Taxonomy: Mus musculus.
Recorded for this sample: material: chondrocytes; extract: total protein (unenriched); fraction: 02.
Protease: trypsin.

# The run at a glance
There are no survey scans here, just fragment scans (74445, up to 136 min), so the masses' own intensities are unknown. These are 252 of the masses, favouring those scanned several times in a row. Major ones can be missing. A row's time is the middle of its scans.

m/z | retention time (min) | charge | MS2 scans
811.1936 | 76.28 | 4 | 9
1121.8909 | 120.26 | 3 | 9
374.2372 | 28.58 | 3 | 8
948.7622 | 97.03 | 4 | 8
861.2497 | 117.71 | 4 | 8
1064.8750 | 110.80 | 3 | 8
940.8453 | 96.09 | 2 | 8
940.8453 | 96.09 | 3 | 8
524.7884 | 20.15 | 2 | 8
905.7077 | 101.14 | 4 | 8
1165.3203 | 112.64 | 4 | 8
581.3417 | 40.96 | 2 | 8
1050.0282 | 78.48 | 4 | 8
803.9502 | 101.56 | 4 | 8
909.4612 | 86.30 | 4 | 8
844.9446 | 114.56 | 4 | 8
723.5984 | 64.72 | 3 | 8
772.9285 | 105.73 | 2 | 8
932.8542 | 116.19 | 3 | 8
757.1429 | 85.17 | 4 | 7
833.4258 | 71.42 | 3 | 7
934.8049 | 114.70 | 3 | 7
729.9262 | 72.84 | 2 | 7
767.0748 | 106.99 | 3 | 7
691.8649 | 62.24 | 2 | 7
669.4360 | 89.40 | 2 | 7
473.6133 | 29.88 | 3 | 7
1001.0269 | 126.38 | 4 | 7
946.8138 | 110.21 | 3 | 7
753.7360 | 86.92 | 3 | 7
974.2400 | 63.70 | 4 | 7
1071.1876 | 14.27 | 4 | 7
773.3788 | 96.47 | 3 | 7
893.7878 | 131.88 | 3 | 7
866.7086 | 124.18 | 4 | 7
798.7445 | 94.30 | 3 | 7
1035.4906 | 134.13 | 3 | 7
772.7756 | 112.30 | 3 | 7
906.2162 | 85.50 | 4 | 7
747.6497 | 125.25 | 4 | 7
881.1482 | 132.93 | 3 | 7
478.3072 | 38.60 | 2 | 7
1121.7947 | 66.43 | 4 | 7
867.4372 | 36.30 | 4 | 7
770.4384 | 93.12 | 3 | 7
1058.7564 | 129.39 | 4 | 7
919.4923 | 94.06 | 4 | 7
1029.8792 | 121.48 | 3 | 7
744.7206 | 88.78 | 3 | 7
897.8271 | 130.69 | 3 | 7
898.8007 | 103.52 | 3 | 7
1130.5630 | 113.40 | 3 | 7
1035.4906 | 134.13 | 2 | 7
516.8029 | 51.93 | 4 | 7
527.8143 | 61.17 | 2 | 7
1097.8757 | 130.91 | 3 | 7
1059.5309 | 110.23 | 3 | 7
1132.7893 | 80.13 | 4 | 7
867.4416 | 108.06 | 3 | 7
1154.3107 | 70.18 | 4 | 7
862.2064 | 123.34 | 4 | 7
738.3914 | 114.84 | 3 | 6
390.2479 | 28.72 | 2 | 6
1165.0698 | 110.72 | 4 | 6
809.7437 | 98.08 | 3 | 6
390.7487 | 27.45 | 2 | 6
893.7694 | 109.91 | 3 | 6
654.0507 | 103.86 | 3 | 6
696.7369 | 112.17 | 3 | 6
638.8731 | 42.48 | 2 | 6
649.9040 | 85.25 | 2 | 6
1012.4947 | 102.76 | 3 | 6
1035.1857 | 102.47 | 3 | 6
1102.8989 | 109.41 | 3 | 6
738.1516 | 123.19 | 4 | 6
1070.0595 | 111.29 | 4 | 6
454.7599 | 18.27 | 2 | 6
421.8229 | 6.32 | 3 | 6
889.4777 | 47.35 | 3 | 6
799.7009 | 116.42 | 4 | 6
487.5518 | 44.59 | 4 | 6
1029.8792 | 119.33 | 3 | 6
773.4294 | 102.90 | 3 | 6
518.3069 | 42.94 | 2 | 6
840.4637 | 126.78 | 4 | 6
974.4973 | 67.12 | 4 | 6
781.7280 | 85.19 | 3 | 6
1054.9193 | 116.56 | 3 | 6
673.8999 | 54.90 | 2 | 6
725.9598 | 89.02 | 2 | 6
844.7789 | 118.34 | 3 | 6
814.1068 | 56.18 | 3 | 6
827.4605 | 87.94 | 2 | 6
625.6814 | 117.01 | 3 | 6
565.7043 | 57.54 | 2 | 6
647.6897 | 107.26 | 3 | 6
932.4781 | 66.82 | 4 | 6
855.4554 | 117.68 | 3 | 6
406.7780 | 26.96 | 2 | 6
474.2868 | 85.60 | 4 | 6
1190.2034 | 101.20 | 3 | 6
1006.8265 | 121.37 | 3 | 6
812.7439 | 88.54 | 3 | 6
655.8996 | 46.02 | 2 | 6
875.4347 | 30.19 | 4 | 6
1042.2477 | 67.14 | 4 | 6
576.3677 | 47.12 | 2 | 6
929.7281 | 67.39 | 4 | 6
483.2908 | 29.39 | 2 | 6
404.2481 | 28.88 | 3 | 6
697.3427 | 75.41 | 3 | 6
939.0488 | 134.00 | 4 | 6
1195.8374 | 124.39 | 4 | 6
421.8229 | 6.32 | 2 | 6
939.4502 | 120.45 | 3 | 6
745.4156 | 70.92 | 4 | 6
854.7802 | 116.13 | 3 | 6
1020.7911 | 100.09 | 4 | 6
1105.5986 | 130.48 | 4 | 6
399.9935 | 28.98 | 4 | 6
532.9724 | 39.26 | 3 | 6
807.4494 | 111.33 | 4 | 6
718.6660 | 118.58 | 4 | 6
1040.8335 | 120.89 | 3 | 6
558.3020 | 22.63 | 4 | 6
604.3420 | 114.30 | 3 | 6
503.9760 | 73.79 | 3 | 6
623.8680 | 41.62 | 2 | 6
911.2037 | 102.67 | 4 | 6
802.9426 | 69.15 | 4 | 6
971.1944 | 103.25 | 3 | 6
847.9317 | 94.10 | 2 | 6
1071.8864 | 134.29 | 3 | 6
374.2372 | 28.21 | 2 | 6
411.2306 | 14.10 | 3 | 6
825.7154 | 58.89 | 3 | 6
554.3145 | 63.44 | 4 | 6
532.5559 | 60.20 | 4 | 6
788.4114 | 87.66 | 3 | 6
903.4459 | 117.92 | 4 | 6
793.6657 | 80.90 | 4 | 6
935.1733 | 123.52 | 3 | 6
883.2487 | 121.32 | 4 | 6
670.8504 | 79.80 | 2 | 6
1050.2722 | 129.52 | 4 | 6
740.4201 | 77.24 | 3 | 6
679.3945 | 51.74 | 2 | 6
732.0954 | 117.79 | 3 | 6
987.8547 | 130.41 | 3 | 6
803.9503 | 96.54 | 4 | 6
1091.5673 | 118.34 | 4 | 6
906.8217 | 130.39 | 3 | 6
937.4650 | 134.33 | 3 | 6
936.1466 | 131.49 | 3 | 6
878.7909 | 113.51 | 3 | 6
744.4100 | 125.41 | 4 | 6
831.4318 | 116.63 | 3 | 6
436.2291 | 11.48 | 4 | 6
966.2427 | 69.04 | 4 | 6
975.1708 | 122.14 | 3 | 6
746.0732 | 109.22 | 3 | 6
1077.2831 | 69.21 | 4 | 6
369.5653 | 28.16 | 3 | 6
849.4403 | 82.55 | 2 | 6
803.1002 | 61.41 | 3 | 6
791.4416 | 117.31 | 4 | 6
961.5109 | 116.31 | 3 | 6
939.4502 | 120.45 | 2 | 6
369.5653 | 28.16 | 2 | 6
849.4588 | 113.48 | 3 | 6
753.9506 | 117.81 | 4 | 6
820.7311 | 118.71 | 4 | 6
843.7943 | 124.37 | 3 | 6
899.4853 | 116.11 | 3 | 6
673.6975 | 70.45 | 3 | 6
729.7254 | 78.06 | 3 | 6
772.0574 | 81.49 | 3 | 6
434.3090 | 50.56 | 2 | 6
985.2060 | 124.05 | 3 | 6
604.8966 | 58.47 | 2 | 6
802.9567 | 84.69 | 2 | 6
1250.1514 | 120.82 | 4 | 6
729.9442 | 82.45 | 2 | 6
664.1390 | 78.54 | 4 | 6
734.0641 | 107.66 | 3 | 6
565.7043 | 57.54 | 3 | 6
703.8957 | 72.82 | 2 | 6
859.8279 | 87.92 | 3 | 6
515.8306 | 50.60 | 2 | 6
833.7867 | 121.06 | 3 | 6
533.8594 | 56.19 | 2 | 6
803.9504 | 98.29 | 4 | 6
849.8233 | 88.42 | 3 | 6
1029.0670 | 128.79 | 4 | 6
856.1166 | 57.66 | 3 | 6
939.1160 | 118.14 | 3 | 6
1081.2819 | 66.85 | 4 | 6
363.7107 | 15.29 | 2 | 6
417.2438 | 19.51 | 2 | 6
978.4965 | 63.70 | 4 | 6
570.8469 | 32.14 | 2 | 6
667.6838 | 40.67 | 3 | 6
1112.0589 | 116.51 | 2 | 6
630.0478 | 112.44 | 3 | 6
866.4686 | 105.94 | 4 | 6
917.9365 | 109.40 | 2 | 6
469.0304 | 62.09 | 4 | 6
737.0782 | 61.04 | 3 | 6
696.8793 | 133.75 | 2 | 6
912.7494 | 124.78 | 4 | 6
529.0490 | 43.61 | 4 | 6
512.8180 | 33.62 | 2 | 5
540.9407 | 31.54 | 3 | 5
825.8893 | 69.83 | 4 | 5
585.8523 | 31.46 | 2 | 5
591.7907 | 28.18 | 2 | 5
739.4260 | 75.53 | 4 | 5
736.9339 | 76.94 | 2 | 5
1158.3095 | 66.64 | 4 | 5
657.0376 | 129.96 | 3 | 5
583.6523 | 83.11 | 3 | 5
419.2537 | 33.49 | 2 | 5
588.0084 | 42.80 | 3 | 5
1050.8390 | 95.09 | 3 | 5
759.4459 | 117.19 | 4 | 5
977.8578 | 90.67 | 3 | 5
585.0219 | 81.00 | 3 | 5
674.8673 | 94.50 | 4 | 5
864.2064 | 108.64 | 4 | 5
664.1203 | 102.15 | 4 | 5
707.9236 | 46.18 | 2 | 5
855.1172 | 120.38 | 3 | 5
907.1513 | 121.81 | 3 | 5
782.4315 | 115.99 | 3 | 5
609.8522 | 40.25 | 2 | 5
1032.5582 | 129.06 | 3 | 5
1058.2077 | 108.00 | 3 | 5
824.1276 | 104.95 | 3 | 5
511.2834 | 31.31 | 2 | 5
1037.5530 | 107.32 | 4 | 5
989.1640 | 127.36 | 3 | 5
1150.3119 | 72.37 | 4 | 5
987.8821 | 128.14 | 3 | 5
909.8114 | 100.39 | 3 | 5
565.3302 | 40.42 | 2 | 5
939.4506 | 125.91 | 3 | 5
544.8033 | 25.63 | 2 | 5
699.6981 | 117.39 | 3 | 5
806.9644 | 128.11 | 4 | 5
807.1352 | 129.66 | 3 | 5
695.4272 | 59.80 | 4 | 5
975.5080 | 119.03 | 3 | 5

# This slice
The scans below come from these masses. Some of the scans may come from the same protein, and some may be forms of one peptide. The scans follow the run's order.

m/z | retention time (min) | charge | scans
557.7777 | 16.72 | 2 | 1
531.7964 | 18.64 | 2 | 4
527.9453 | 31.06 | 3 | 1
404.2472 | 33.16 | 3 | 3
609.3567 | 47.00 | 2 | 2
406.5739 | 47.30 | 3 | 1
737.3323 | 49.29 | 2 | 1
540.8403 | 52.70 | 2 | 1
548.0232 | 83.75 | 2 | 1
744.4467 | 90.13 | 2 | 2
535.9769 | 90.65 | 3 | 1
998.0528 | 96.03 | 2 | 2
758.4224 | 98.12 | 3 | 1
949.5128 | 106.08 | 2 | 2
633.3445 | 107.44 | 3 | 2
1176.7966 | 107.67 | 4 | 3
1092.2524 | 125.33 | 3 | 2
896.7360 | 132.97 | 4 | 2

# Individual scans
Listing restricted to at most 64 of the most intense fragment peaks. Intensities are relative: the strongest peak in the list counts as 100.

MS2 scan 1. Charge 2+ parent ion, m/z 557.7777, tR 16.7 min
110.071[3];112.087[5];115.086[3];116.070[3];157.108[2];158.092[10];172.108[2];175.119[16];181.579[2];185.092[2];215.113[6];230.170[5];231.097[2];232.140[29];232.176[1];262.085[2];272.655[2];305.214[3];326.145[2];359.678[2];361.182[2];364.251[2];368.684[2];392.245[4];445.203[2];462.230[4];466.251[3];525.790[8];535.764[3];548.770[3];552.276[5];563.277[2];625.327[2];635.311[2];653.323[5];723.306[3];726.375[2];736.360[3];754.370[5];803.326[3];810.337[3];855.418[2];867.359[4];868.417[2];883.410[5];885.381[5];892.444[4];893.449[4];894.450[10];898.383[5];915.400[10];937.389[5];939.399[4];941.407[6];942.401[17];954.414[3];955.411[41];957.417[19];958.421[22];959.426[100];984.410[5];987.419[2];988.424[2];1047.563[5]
Top candidate: (+304.21)-SC(+57.02)TTEGR
Posterior probability: 0.99
Not ruled out: none close
Peak identities: Imm-R-NH3 = 112.087, y(1)-H2O = 157.108, y(1)-NH3 = 158.092, y(1) = 175.119, y(2)-NH3 = 215.113, y(2) = 232.140, tag ion = 305.214, y(3) = 361.182, a(1) = 364.251, b(1) = 392.245, y(4)-NH3 = 445.203, y(4) = 462.230, p-H2O 2+ = 548.770, b(2) = 552.276, y(5) = 563.277, a(3) = 625.327, b(3)-H2O = 635.311, b(3) = 653.323, y(6) = 723.306, a(4) = 726.375, b(4)-H2O = 736.360, b(4) = 754.370, a(5) = 855.418, b(5) = 883.410

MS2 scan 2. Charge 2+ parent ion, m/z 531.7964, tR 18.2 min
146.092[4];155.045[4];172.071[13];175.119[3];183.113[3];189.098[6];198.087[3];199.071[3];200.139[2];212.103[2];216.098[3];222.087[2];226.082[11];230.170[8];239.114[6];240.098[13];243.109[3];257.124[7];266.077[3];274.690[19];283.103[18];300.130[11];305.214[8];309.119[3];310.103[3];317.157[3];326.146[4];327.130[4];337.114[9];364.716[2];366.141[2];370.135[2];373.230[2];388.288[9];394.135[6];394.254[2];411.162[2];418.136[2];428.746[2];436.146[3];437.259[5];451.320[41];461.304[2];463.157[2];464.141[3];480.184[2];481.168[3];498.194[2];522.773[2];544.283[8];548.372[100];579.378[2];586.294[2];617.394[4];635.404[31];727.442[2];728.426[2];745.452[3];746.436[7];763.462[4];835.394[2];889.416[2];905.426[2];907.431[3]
Top candidate: GNQQSPK(+304.21)
Posterior probability: 0.98
Not ruled out: none close
Peak identities: b(2)-NH3 = 155.045, b(2) = 172.071, int QS-H2O = 198.087, int QS = 216.098, int NQ = 243.109, int QQ = 257.124, b(3)-NH3 = 283.103, b(3) = 300.130, tag ion = 305.214, y(4)-H2O 2+ = 373.230, b(4)-NH3 = 411.162, y(5)-H2O 2+ = 437.259, y(1) = 451.320, b(5)-NH3 = 498.194, y(2) = 548.372, y(3)-H2O = 617.394, y(3) = 635.404, y(4)-H2O = 745.452, y(4)-NH3 = 746.436, y(4) = 763.462

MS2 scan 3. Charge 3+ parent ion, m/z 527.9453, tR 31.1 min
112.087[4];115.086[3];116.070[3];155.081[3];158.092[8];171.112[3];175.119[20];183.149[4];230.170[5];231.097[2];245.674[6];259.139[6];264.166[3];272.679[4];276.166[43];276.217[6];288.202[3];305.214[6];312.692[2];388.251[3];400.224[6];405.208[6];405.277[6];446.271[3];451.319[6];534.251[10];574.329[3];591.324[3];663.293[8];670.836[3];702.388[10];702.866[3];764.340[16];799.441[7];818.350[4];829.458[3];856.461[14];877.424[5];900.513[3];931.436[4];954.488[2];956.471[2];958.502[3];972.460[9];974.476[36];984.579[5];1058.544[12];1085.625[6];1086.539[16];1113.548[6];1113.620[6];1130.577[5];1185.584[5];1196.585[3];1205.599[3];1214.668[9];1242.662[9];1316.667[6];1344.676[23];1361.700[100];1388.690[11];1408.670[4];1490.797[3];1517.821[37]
Top candidate: (+304.21)-M(+15.99)RPLTEEETR
Posterior probability: 0.99
Not ruled out: none close
Peak identities: Imm-R-NH3 = 112.087, y(1)-NH3 = 158.092, y(1) = 175.119, y(2)-NH3 = 259.139, y(2) = 276.166, tag ion = 305.214, y(3) = 405.208, y(4) = 534.251, b(2)-NH3 = 591.324, y(5) = 663.293, y(6) = 764.340, y(7) = 877.424, y(8)-H2O = 956.471, y(8) = 974.476, b(6)-CH4SO = 984.579, y(9)-NH3 = 1113.548, b(7)-CH4SO = 1113.620, y(9) = 1130.577, b(8)-CH4SO = 1242.662

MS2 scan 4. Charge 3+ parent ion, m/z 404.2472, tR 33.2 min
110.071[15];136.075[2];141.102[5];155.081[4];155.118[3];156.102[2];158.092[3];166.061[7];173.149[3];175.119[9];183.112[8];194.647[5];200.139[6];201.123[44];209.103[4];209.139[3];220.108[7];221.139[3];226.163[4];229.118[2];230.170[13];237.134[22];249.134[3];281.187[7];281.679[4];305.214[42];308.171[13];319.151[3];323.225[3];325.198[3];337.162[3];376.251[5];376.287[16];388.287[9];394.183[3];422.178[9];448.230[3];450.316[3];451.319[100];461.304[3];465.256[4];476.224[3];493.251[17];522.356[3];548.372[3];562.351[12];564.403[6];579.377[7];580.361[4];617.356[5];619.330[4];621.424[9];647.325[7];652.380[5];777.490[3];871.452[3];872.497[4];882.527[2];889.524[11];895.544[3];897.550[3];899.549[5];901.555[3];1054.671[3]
Top candidate: unassigned

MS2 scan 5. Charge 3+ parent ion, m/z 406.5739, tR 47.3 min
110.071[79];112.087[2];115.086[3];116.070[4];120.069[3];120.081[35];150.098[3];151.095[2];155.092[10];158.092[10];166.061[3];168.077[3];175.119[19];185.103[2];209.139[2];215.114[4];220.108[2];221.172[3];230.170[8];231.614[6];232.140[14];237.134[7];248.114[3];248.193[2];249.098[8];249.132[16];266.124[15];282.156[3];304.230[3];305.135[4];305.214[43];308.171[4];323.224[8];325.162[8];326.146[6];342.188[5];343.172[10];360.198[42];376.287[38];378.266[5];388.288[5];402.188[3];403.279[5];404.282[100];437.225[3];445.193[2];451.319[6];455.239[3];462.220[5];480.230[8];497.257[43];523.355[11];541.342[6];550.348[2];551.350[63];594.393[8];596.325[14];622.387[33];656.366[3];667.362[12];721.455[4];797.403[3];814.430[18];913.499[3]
Top candidate: (+304.21)-VFAVHQGR
Posterior probability: 0.99
Not ruled out: none close
Peak identities: Imm-H = 110.071, Imm-R-NH3 = 112.087, Imm-F = 120.081, y(1)-NH3 = 158.092, y(1) = 175.119, int VH-CO = 209.139, y(2)-NH3 = 215.114, y(2) = 232.140, int VH = 237.134, y(4) 2+ = 249.132, int HQ = 266.124, tag ion = 305.214, int AVH = 308.171, y(3)-H2O = 342.188, y(3)-NH3 = 343.172, y(3) = 360.198, a(1) = 376.287, b(1) = 404.282, int FAVH = 455.239, y(4)-NH3 = 480.230, y(4) = 497.257, a(2) = 523.355, b(2) = 551.350, a(3) = 594.393, y(5) = 596.325, b(3) = 622.387, y(6) = 667.362, b(4) = 721.455, y(7)-NH3 = 797.403, y(7) = 814.430

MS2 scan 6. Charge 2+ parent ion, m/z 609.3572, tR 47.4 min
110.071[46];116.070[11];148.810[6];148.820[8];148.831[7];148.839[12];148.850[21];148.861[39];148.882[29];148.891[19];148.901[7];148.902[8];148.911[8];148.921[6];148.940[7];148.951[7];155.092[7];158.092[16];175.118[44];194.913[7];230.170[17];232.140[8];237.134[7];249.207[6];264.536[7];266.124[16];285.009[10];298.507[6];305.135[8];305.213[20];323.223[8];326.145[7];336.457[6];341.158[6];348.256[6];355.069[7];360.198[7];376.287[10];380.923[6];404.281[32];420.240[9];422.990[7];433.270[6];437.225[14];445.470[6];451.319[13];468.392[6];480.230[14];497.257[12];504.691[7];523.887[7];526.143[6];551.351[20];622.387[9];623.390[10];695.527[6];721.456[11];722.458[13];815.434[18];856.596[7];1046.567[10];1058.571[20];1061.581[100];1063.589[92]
The same neutral mass as scan 5, in a different charge state and at about the same time. The peaks in common include that scan's b(1), b(2), b(3), b(4), y(1), y(2), y(3) and y(4).
Top candidate: (+304.21)-VFAVHQGR
Posterior probability: 0.99
Not ruled out: none close
Peak identities: Imm-H = 110.071, y(1)-NH3 = 158.092, y(1) = 175.118, y(2) = 232.140, tag ion = 305.213, y(3) = 360.198, a(1) = 376.287, b(1) = 404.281, y(4)-NH3 = 480.230, y(4) = 497.257, b(2) = 551.351, b(3) = 622.387, b(4) = 721.456

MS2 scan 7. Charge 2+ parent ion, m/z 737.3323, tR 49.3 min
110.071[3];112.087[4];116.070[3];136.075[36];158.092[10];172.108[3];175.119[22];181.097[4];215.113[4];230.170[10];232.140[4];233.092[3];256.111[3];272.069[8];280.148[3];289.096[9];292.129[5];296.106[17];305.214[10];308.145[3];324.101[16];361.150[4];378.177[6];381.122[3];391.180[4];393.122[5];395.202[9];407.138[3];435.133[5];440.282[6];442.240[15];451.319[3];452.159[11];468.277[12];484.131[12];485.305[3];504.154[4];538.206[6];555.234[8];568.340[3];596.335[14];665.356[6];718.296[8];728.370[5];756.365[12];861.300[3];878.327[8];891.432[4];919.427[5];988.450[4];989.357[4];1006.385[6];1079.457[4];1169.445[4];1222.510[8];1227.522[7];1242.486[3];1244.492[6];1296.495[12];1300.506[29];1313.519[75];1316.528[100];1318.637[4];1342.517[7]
Top candidate: (+304.21)-YQC(+57.02)YC(+57.02)YGR
Posterior probability: 0.99
Not ruled out: none close
Peak identities: Imm-R-NH3 = 112.087, Imm-Y = 136.075, y(1)-NH3 = 158.092, y(1) = 175.119, y(2)-NH3 = 215.113, y(2) = 232.140, tag ion = 305.214, y(3)-NH3 = 378.177, int C(+57.02)YG = 381.122, y(3) = 395.202, a(1) = 440.282, int QC(+57.02)Y = 452.159, b(1) = 468.277, int C(+57.02)YC(+57.02) = 484.131, y(4)-NH3 = 538.206, y(4) = 555.234, a(2) = 568.340, b(2) = 596.335, y(5) = 718.296, a(3) = 728.370, b(3) = 756.365, y(6)-NH3 = 861.300, y(6) = 878.327, a(4) = 891.432, b(4) = 919.427, y(7)-NH3 = 989.357, y(7) = 1006.385, b(5) = 1079.457

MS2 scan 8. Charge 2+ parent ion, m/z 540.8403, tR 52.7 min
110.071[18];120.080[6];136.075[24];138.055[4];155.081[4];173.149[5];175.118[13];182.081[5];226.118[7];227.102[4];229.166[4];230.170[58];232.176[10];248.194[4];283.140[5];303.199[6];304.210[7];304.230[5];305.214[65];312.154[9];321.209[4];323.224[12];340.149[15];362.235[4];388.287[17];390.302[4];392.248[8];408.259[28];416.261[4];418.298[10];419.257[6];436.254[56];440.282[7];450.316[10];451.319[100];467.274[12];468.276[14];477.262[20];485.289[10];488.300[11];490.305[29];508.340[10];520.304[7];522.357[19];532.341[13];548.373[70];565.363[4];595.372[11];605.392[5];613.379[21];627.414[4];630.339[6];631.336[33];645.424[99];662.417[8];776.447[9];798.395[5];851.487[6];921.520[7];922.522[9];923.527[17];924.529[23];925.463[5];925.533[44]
Top candidate: unknown

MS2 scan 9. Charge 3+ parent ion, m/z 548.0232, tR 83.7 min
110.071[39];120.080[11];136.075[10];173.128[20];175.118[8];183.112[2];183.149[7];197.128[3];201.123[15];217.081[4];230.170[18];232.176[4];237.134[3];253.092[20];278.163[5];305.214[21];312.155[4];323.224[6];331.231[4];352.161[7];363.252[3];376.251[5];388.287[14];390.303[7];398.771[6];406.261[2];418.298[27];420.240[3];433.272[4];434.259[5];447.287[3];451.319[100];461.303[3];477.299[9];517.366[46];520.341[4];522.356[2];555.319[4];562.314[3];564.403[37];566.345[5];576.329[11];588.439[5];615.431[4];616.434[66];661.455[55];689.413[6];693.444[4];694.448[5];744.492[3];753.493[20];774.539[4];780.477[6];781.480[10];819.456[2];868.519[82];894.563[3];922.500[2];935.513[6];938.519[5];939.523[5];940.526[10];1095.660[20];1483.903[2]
Top candidate: (+304.21)-IVVHDIPIK(+304.21)
Posterior probability: 0.99
Not ruled out: none close
Peak identities: Imm-H = 110.071, int VH = 237.134, int HD = 253.092, tag ion = 305.214, y(3) 2+ = 331.231, int VHD = 352.161, a(1) = 390.303, b(1) = 418.298, y(1) = 451.319, b(2) = 517.366, y(2) = 564.403, a(3) = 588.439, b(3) = 616.434, y(3) = 661.455, b(4) = 753.493, y(4) = 774.539, b(5) = 868.519

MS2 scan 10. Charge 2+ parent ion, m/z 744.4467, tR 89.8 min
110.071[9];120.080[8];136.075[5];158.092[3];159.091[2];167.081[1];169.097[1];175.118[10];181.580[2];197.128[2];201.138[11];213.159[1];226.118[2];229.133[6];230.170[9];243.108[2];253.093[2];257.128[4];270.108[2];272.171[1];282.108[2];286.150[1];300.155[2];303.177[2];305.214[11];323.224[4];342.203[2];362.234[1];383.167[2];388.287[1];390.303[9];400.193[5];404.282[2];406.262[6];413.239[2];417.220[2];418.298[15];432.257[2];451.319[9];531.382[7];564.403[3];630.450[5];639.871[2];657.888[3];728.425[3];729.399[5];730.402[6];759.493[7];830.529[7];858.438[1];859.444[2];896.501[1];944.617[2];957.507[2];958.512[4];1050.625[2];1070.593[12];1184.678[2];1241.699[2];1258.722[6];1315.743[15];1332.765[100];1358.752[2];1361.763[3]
Top candidate: (+304.21)-IIVEALQNQR
Posterior probability: 0.99
Not ruled out: none close
Peak identities: y(1)-NH3 = 158.092, y(1) = 175.118, y(2)-NH3 = 286.150, int VEA = 300.155, y(2) = 303.177, tag ion = 305.214, int IVE = 342.203, a(1) = 390.303, y(3)-NH3 = 400.193, int IVEA = 413.239, y(3) = 417.220, b(1) = 418.298, b(2) = 531.382, b(3) = 630.450, y(6) = 729.399, b(4) = 759.493, b(5) = 830.529, y(7) = 858.438, y(8) = 957.507, y(9) = 1070.593

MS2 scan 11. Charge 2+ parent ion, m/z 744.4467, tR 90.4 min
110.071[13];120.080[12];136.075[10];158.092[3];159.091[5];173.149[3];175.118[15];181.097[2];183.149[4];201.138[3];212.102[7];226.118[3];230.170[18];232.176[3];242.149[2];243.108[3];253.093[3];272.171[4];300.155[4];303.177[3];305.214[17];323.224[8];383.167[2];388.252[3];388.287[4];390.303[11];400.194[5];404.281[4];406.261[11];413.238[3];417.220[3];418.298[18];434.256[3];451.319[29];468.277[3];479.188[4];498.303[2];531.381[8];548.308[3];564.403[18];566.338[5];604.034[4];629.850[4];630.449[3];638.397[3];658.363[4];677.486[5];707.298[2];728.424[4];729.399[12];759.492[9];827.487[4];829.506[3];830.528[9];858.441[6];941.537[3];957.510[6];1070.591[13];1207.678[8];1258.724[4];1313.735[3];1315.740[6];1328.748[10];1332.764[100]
Same precursor as scan 10. Shared peaks include scan 10's b(5), y(1), y(2), y(3), y(6), y(7), y(8) and y(9).
Top candidate: (+304.21)-IIVEALQNQR
Posterior probability: 0.99
Not ruled out: none close
Peak identities: y(1)-NH3 = 158.092, y(1) = 175.118, int VEA = 300.155, y(2) = 303.177, tag ion = 305.214, a(1) = 390.303, y(3)-NH3 = 400.194, int IVEA = 413.238, y(3) = 417.220, b(1) = 418.298, b(2) = 531.381, b(3) = 630.449, y(5) = 658.363, y(6) = 729.399, b(4) = 759.492, b(5) = 830.528, y(7) = 858.441, y(8) = 957.510, y(9) = 1070.591

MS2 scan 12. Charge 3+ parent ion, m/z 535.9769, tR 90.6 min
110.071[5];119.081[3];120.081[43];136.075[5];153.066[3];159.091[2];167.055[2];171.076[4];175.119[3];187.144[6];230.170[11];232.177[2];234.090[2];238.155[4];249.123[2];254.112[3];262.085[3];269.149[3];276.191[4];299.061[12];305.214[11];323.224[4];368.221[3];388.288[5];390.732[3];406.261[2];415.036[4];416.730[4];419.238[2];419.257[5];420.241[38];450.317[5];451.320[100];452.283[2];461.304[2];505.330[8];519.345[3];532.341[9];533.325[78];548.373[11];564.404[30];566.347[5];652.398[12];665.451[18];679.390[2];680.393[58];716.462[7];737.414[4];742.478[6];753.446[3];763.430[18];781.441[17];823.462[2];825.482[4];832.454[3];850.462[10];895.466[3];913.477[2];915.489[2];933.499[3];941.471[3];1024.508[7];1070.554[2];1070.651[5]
Top candidate: (+304.21)-DLFTC(+57.02)TIK(+304.21)
Posterior probability: 0.99
Not ruled out: none close
Peak identities: Imm-F = 120.081, int TC(+57.02)-CO = 234.090, int FT = 249.123, int TC(+57.02) = 262.085, tag ion = 305.214, b(1) = 420.241, y(1) = 451.320, a(2) = 505.330, b(2) = 533.325, y(2) = 564.404, a(3) = 652.398, y(3) = 665.451, b(3) = 680.393, a(4) = 753.446, b(4)-H2O = 763.430, b(4) = 781.441, y(4) = 825.482, a(5) = 913.477, b(5) = 941.471, b(6)-H2O = 1024.508

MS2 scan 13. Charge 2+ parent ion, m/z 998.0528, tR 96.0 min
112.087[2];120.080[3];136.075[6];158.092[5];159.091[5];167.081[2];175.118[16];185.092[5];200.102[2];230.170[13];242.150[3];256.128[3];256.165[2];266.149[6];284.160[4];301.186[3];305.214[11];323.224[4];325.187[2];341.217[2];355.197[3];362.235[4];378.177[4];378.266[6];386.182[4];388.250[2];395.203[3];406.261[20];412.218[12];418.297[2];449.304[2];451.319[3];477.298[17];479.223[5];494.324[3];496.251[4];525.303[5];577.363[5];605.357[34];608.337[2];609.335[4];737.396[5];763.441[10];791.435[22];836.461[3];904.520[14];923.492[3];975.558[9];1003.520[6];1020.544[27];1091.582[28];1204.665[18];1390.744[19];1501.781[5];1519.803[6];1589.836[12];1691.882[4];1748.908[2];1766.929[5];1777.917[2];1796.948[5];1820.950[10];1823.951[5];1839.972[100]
Top candidate: (+304.21)-TAQWIAPSVQLTGYR
Posterior probability: 0.99
Not ruled out: none close
Peak identities: Imm-R-NH3 = 112.087, Imm-Y = 136.075, y(1)-NH3 = 158.092, Imm-W = 159.091, int PS-H2O = 167.081, y(1) = 175.118, int PS = 185.092, int AQ = 200.102, int QL = 242.150, int APS = 256.128, int PSV-H2O = 266.149, int PSV = 284.160, tag ion = 305.214, int VQL = 341.217, int APSV = 355.197, y(3)-NH3 = 378.177, a(1) = 378.266, int AQW = 386.182, y(3) = 395.203, b(1) = 406.261, int PSVQ = 412.218, a(2) = 449.304, b(2) = 477.298, y(4)-NH3 = 479.223, y(4) = 496.251, int PSVQL = 525.303, a(3) = 577.363, b(3) = 605.357, y(5) = 609.335, y(6) = 737.396, a(4) = 763.441, b(4) = 791.435, y(7) = 836.461, b(5) = 904.520, y(8) = 923.492, b(6) = 975.558, y(9)-NH3 = 1003.520, y(9) = 1020.544, y(10) = 1091.582, y(11) = 1204.665, y(12) = 1390.744, y(13)-NH3 = 1501.781, y(14) = 1589.836

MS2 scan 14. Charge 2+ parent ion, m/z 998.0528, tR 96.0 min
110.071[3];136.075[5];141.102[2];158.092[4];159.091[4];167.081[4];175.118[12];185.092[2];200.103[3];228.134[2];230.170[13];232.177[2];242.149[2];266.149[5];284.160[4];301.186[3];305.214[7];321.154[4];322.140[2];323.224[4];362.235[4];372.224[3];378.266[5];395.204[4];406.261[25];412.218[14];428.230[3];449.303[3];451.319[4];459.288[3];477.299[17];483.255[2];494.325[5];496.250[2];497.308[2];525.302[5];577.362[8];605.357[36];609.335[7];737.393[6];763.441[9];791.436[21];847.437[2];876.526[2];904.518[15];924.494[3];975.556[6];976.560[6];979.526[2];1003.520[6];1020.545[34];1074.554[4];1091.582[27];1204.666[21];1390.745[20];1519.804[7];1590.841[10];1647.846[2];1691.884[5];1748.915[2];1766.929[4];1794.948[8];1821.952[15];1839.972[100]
The same precursor as scan 13 and at about the same time. Recurring here: scan 13's y(3), y(4), y(5), y(6), y(9), y(10), y(11) and y(12).
Top candidate: (+304.21)-TAQWIAPSVQLTGYR
Posterior probability: 0.99
Not ruled out: none close
Peak identities: Imm-Y = 136.075, y(1)-NH3 = 158.092, Imm-W = 159.091, int PS-H2O = 167.081, y(1) = 175.118, int PS = 185.092, int AQ = 200.103, int VQ = 228.134, int QL = 242.149, int PSV-H2O = 266.149, int PSV = 284.160, tag ion = 305.214, y(2)-NH3 = 321.154, int TGY = 322.140, a(1) = 378.266, y(3) = 395.204, b(1) = 406.261, int PSVQ = 412.218, int QWI = 428.230, a(2) = 449.303, b(2)-H2O = 459.288, b(2) = 477.299, y(4) = 496.250, int PSVQL = 525.302, a(3) = 577.362, b(3) = 605.357, y(5) = 609.335, y(6) = 737.393, a(4) = 763.441, b(4) = 791.436, a(5) = 876.526, b(5) = 904.518, b(6) = 975.556, b(6) M+1 = 976.560, y(9)-NH3 = 1003.520, y(9) = 1020.545, y(10)-NH3 = 1074.554, y(10) = 1091.582, y(11) = 1204.666, y(12) = 1390.745

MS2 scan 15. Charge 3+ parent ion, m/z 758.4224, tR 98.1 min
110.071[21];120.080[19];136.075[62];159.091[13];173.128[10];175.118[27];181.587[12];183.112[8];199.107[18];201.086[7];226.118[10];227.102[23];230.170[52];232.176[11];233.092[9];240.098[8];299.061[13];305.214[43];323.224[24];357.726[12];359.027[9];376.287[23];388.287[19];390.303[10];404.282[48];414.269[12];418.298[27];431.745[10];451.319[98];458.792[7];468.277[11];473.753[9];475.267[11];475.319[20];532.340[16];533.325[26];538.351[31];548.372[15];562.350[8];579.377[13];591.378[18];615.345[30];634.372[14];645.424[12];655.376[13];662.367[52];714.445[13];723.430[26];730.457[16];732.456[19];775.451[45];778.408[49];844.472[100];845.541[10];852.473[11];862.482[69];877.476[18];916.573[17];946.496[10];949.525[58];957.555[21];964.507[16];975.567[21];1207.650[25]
Top candidate: (+304.21)-IDELSLYSVPEGQSK(+304.21)
Posterior probability: 0.99
Not ruled out: none close
Peak identities: Imm-Y = 136.075, int PE-CO = 199.107, int PE = 227.102, tag ion = 305.214, a(1) = 390.303, b(1) = 418.298, y(1) = 451.319, y(6) 2+ = 475.267, b(2) = 533.325, y(2) = 538.351, a(3) = 634.372, b(3) = 662.367, y(4) = 723.430, b(4) = 775.451, b(5)-H2O = 844.472, y(5) = 852.473, b(5) = 862.482, y(6) = 949.525, b(6)-H2O = 957.555, b(6) = 975.567, b(8)-H2O = 1207.650

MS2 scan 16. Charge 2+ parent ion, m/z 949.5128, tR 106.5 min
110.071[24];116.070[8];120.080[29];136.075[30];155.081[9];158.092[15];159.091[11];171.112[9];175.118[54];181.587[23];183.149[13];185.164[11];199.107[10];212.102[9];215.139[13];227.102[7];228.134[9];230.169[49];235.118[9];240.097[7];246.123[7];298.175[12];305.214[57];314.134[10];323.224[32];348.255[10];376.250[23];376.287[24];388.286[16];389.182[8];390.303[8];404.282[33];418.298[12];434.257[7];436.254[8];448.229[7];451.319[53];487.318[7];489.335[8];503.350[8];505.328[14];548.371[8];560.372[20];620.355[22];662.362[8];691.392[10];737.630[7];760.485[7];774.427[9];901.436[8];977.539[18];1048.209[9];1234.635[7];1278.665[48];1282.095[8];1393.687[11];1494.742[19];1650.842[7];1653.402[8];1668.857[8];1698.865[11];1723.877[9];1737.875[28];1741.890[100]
Top candidate: (+304.21)-VTDATETTITISWR
Posterior probability: 0.99
Not ruled out: none close
Peak identities: y(1)-NH3 = 158.092, Imm-W = 159.091, y(1) = 175.118, tag ion = 305.214, a(1) = 376.287, b(1) = 404.282, y(3) = 448.229, b(2)-H2O = 487.318, b(2) = 505.328, b(3) = 620.355, y(5) = 662.362, b(4) = 691.392, b(5)-H2O = 774.427, y(8) = 977.539, y(11) = 1278.665, y(12) = 1393.687, y(13) = 1494.742

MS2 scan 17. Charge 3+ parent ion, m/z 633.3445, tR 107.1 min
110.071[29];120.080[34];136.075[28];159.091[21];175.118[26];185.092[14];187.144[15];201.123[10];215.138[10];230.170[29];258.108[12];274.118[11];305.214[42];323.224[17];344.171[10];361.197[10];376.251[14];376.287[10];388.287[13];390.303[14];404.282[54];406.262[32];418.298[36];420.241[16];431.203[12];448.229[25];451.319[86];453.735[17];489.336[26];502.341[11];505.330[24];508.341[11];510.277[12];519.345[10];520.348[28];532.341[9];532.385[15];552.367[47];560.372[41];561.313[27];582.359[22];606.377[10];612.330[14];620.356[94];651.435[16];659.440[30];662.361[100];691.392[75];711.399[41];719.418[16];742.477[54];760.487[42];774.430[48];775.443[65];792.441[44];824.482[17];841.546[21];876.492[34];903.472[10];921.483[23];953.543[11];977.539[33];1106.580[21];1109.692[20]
Same neutral mass as scan 16, in a different charge state. Recurring here: scan 16's b(1), b(2), b(3), b(4), y(1), y(3), y(5) and y(8).
Top candidate: (+304.21)-VTDATETTITISWR
Posterior probability: 0.99
Not ruled out: none close
Peak identities: Imm-W = 159.091, y(1) = 175.118, int TI-CO = 187.144, int IS = 201.123, int TI = 215.138, int SW = 274.118, tag ion = 305.214, y(2)-NH3 = 344.171, y(2) = 361.197, a(1) = 376.287, b(1) = 404.282, y(3)-NH3 = 431.203, y(3) = 448.229, b(2) = 505.330, y(4) = 561.313, b(3) = 620.356, y(5) = 662.361, b(4) = 691.392, b(5)-H2O = 774.430, y(6) = 775.443, b(5) = 792.441, y(7) = 876.492, b(6)-H2O = 903.472, b(6) = 921.483, y(8) = 977.539, y(9) = 1106.580
Apparently also in the isolation window: (+304.21)-AIAVTVQEMVTK(+304.21), 3+, precursor 633.38. Ions: y(1) = 451.319, b(2) = 489.336, y(2) = 552.367, b(3) = 560.372, y(3) = 651.435, b(4) = 659.440, b(5) = 760.487

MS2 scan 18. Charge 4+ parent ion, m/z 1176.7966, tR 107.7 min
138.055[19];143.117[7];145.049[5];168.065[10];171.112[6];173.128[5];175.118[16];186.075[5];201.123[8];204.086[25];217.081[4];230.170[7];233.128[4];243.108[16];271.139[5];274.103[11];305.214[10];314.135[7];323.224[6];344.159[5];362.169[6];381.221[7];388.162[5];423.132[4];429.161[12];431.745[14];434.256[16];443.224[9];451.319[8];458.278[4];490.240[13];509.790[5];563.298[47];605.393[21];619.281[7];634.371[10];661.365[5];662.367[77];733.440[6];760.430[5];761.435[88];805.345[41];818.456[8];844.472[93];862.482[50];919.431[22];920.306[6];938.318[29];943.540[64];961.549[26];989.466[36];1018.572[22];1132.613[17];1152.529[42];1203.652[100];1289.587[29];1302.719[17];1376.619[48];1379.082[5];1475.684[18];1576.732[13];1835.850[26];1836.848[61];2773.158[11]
Top candidate: (+304.21)-EEVVTVGNAVSEGLNQPTDDSC(+57.02)FDPYTVSHYAIGEEWER
Posterior probability: 0.99
Not ruled out: none close
Peak identities: int AV-CO = 143.117, int AV = 171.112, int VT-CO = 173.128, y(1) = 175.118, int VT = 201.123, int SE = 217.081, int NQ = 243.108, int VGN = 271.139, int SEG = 274.103, tag ion = 305.214, int PTD = 314.135, int PYT-H2O = 344.159, int PYT = 362.169, int SHY = 388.162, int C(+57.02)FD = 423.132, int PTDD = 429.161, b(1) = 434.256, y(3) = 490.240, b(2) = 563.298, y(4) = 619.281, a(3) = 634.371, b(3) = 662.367, a(4) = 733.440, b(4) = 761.435, y(6) = 805.345, b(5)-H2O = 844.472, b(5) = 862.482, b(6)-H2O = 943.540, b(6) = 961.549, y(8) = 989.466, b(7) = 1018.572, b(8) = 1132.613, y(9) = 1152.529, b(9) = 1203.652, y(10) = 1289.587, b(10) = 1302.719, y(11) = 1376.619, y(23)-NH3 2+ = 1379.082, y(12) = 1475.684, y(13) = 1576.732, y(15) = 1836.848

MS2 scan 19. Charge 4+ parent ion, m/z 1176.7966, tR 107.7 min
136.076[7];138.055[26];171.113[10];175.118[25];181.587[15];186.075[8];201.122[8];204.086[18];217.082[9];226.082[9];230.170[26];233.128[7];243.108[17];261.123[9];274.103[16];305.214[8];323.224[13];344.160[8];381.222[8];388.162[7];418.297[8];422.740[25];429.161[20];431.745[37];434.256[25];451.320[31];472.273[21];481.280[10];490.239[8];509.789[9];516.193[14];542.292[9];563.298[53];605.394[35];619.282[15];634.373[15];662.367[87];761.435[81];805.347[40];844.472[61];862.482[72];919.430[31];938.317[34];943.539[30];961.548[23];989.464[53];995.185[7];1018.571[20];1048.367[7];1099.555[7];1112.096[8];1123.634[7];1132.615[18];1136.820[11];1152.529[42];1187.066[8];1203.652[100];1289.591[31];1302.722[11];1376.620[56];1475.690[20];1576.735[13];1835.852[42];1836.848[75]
Same precursor as scan 18 and at about the same time. The peaks in common include scan 18's y(6), y(8), y(9), y(10), y(11), y(12), y(13) and y(15).
Top candidate: (+304.21)-EEVVTVGNAVSEGLNQPTDDSC(+57.02)FDPYTVSHYAIGEEWER
Posterior probability: 0.99
Not ruled out: none close
Peak identities: Imm-Y = 136.076, int AV = 171.113, y(1) = 175.118, int VT = 201.122, int SE = 217.082, int PY-CO = 233.128, int NQ = 243.108, int PY = 261.123, int SEG = 274.103, tag ion = 305.214, int SHY = 388.162, int PTDD = 429.161, b(1) = 434.256, y(3) = 490.239, int PTDDS = 516.193, b(2) = 563.298, y(4) = 619.282, a(3) = 634.373, b(3) = 662.367, b(4) = 761.435, y(6) = 805.347, b(5)-H2O = 844.472, b(5) = 862.482, b(6)-H2O = 943.539, b(6) = 961.548, y(8) = 989.464, b(7) = 1018.571, b(8) = 1132.615, y(9) = 1152.529, b(9) = 1203.652, y(10) = 1289.591, b(10) = 1302.722, y(11) = 1376.620, y(12) = 1475.690, y(13) = 1576.735, y(15) = 1836.848

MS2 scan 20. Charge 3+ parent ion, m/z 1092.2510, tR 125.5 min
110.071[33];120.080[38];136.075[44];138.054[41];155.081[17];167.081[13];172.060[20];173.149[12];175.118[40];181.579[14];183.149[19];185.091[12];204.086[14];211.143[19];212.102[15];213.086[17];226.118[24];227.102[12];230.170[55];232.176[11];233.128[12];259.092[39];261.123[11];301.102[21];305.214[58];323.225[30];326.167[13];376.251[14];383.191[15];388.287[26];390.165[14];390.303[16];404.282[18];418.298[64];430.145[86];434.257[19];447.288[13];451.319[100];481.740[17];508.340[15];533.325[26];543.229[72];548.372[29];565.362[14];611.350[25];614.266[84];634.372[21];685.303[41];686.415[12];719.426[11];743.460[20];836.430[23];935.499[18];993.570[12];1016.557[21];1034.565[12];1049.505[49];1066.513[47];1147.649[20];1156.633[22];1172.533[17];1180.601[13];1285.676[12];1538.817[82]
Top candidate: (+304.21)-EVTSDSGSIVVSGLTPGVEYTYTIQVLR
Posterior probability: 0.90
Not ruled out: none close
Peak identities: Imm-Y = 136.075, y(1) = 175.118, tag ion = 305.214, int PGVE = 383.191, b(1) = 434.257, b(2) = 533.325, b(3) = 634.372, b(5) = 836.430, y(8) = 993.570, b(8)-H2O = 1049.505, y(9) = 1156.633, b(9) = 1180.601, y(10) = 1285.676, y(13) = 1538.817

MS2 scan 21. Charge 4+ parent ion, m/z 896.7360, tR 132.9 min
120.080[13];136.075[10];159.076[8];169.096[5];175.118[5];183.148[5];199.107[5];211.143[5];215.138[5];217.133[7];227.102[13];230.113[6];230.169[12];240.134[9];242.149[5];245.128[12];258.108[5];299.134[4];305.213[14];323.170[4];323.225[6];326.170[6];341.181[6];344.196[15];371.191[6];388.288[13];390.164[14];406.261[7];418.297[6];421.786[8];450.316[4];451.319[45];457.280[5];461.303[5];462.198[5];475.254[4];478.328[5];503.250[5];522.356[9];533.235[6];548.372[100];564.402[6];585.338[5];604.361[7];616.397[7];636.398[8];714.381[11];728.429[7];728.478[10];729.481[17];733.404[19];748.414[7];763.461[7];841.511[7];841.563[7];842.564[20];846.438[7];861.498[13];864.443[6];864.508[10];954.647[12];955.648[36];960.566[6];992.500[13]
Top candidate: SAASYALGSISVGNLPEYLPFVLQEITSQPK(+304.21)
Posterior probability: 0.60
Not ruled out: none of these 0.40
Peak identities: Imm-F = 120.080, Imm-Y = 136.075, b(2) = 159.076, b(3) = 230.113, int ALG = 242.149, b(4)-H2O = 299.134, tag ion = 305.213, int PFV = 344.196, int LQE = 371.191, int PEY = 390.164, y(1) = 451.319, int LPFV = 457.280, b(5)-H2O = 462.198, int LPEY = 503.250, b(6)-H2O = 533.235, y(2) = 548.372, int PFVLQ = 585.338, int PFVLQE = 714.381, y(4) = 763.461, y(5) = 864.508, y(6)-NH3 = 960.566

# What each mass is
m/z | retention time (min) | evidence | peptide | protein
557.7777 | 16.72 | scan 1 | (+304.21)-SC(+57.02)TTEGR | Fn1 (or a close relative)
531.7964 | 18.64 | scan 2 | GNQQSPK(+304.21) | Fn1
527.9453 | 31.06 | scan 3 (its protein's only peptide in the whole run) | (+304.21)-M(+15.99)RPLTEEETR | Nip7 (rests on one peptide)
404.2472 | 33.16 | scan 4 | no label | -
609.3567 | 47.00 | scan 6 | (+304.21)-VFAVHQGR | Fn1
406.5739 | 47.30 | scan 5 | (+304.21)-VFAVHQGR | Fn1
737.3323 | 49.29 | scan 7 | (+304.21)-YQC(+57.02)YC(+57.02)YGR | Fn1
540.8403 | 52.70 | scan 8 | no label | -
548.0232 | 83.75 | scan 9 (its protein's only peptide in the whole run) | (+304.21)-IVVHDIPIK(+304.21) | Hus1 (rests on one peptide)
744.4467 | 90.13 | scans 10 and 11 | (+304.21)-IIVEALQNQR | Fn1
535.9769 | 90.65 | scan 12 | (+304.21)-DLFTC(+57.02)TIK(+304.21) | Cand1
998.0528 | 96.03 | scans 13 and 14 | (+304.21)-TAQWIAPSVQLTGYR | Fn1
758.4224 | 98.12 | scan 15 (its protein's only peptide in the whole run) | (+304.21)-IDELSLYSVPEGQSK(+304.21) | Apoo (rests on one peptide)
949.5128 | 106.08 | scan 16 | (+304.21)-VTDATETTITISWR | Fn1
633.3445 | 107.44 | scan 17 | (+304.21)-VTDATETTITISWR | Fn1
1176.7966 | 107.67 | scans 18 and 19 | (+304.21)-EEVVTVGNAVSEGLNQPTDDSC(+57.02)FDPYTVSHYAIGEEWER | Fn1
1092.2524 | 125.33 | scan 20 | (+304.21)-EVTSDSGSIVVSGLTPGVEYTYTIQVLR | Fn1
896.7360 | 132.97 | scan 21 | SAASYALGSISVGNLPEYLPFVLQEITSQPK(+304.21) (uncertain) | Cand1, if the peptide is right

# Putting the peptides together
- Scans 1, 2, 5, 6, 7, 10, 11, 13, 14, 16, 17, 18, 19 and 20: 9 peptides of Fibronectin (Fn1, P11276). These scans cover residues 373-379, 585-592, 976-983, 1070-1076, 1129-1156, 1829-1843, 1912-1925, 2260-2269 and 2275-2313 of its 2477 residues. 1 of the peptides could also come from a close relative.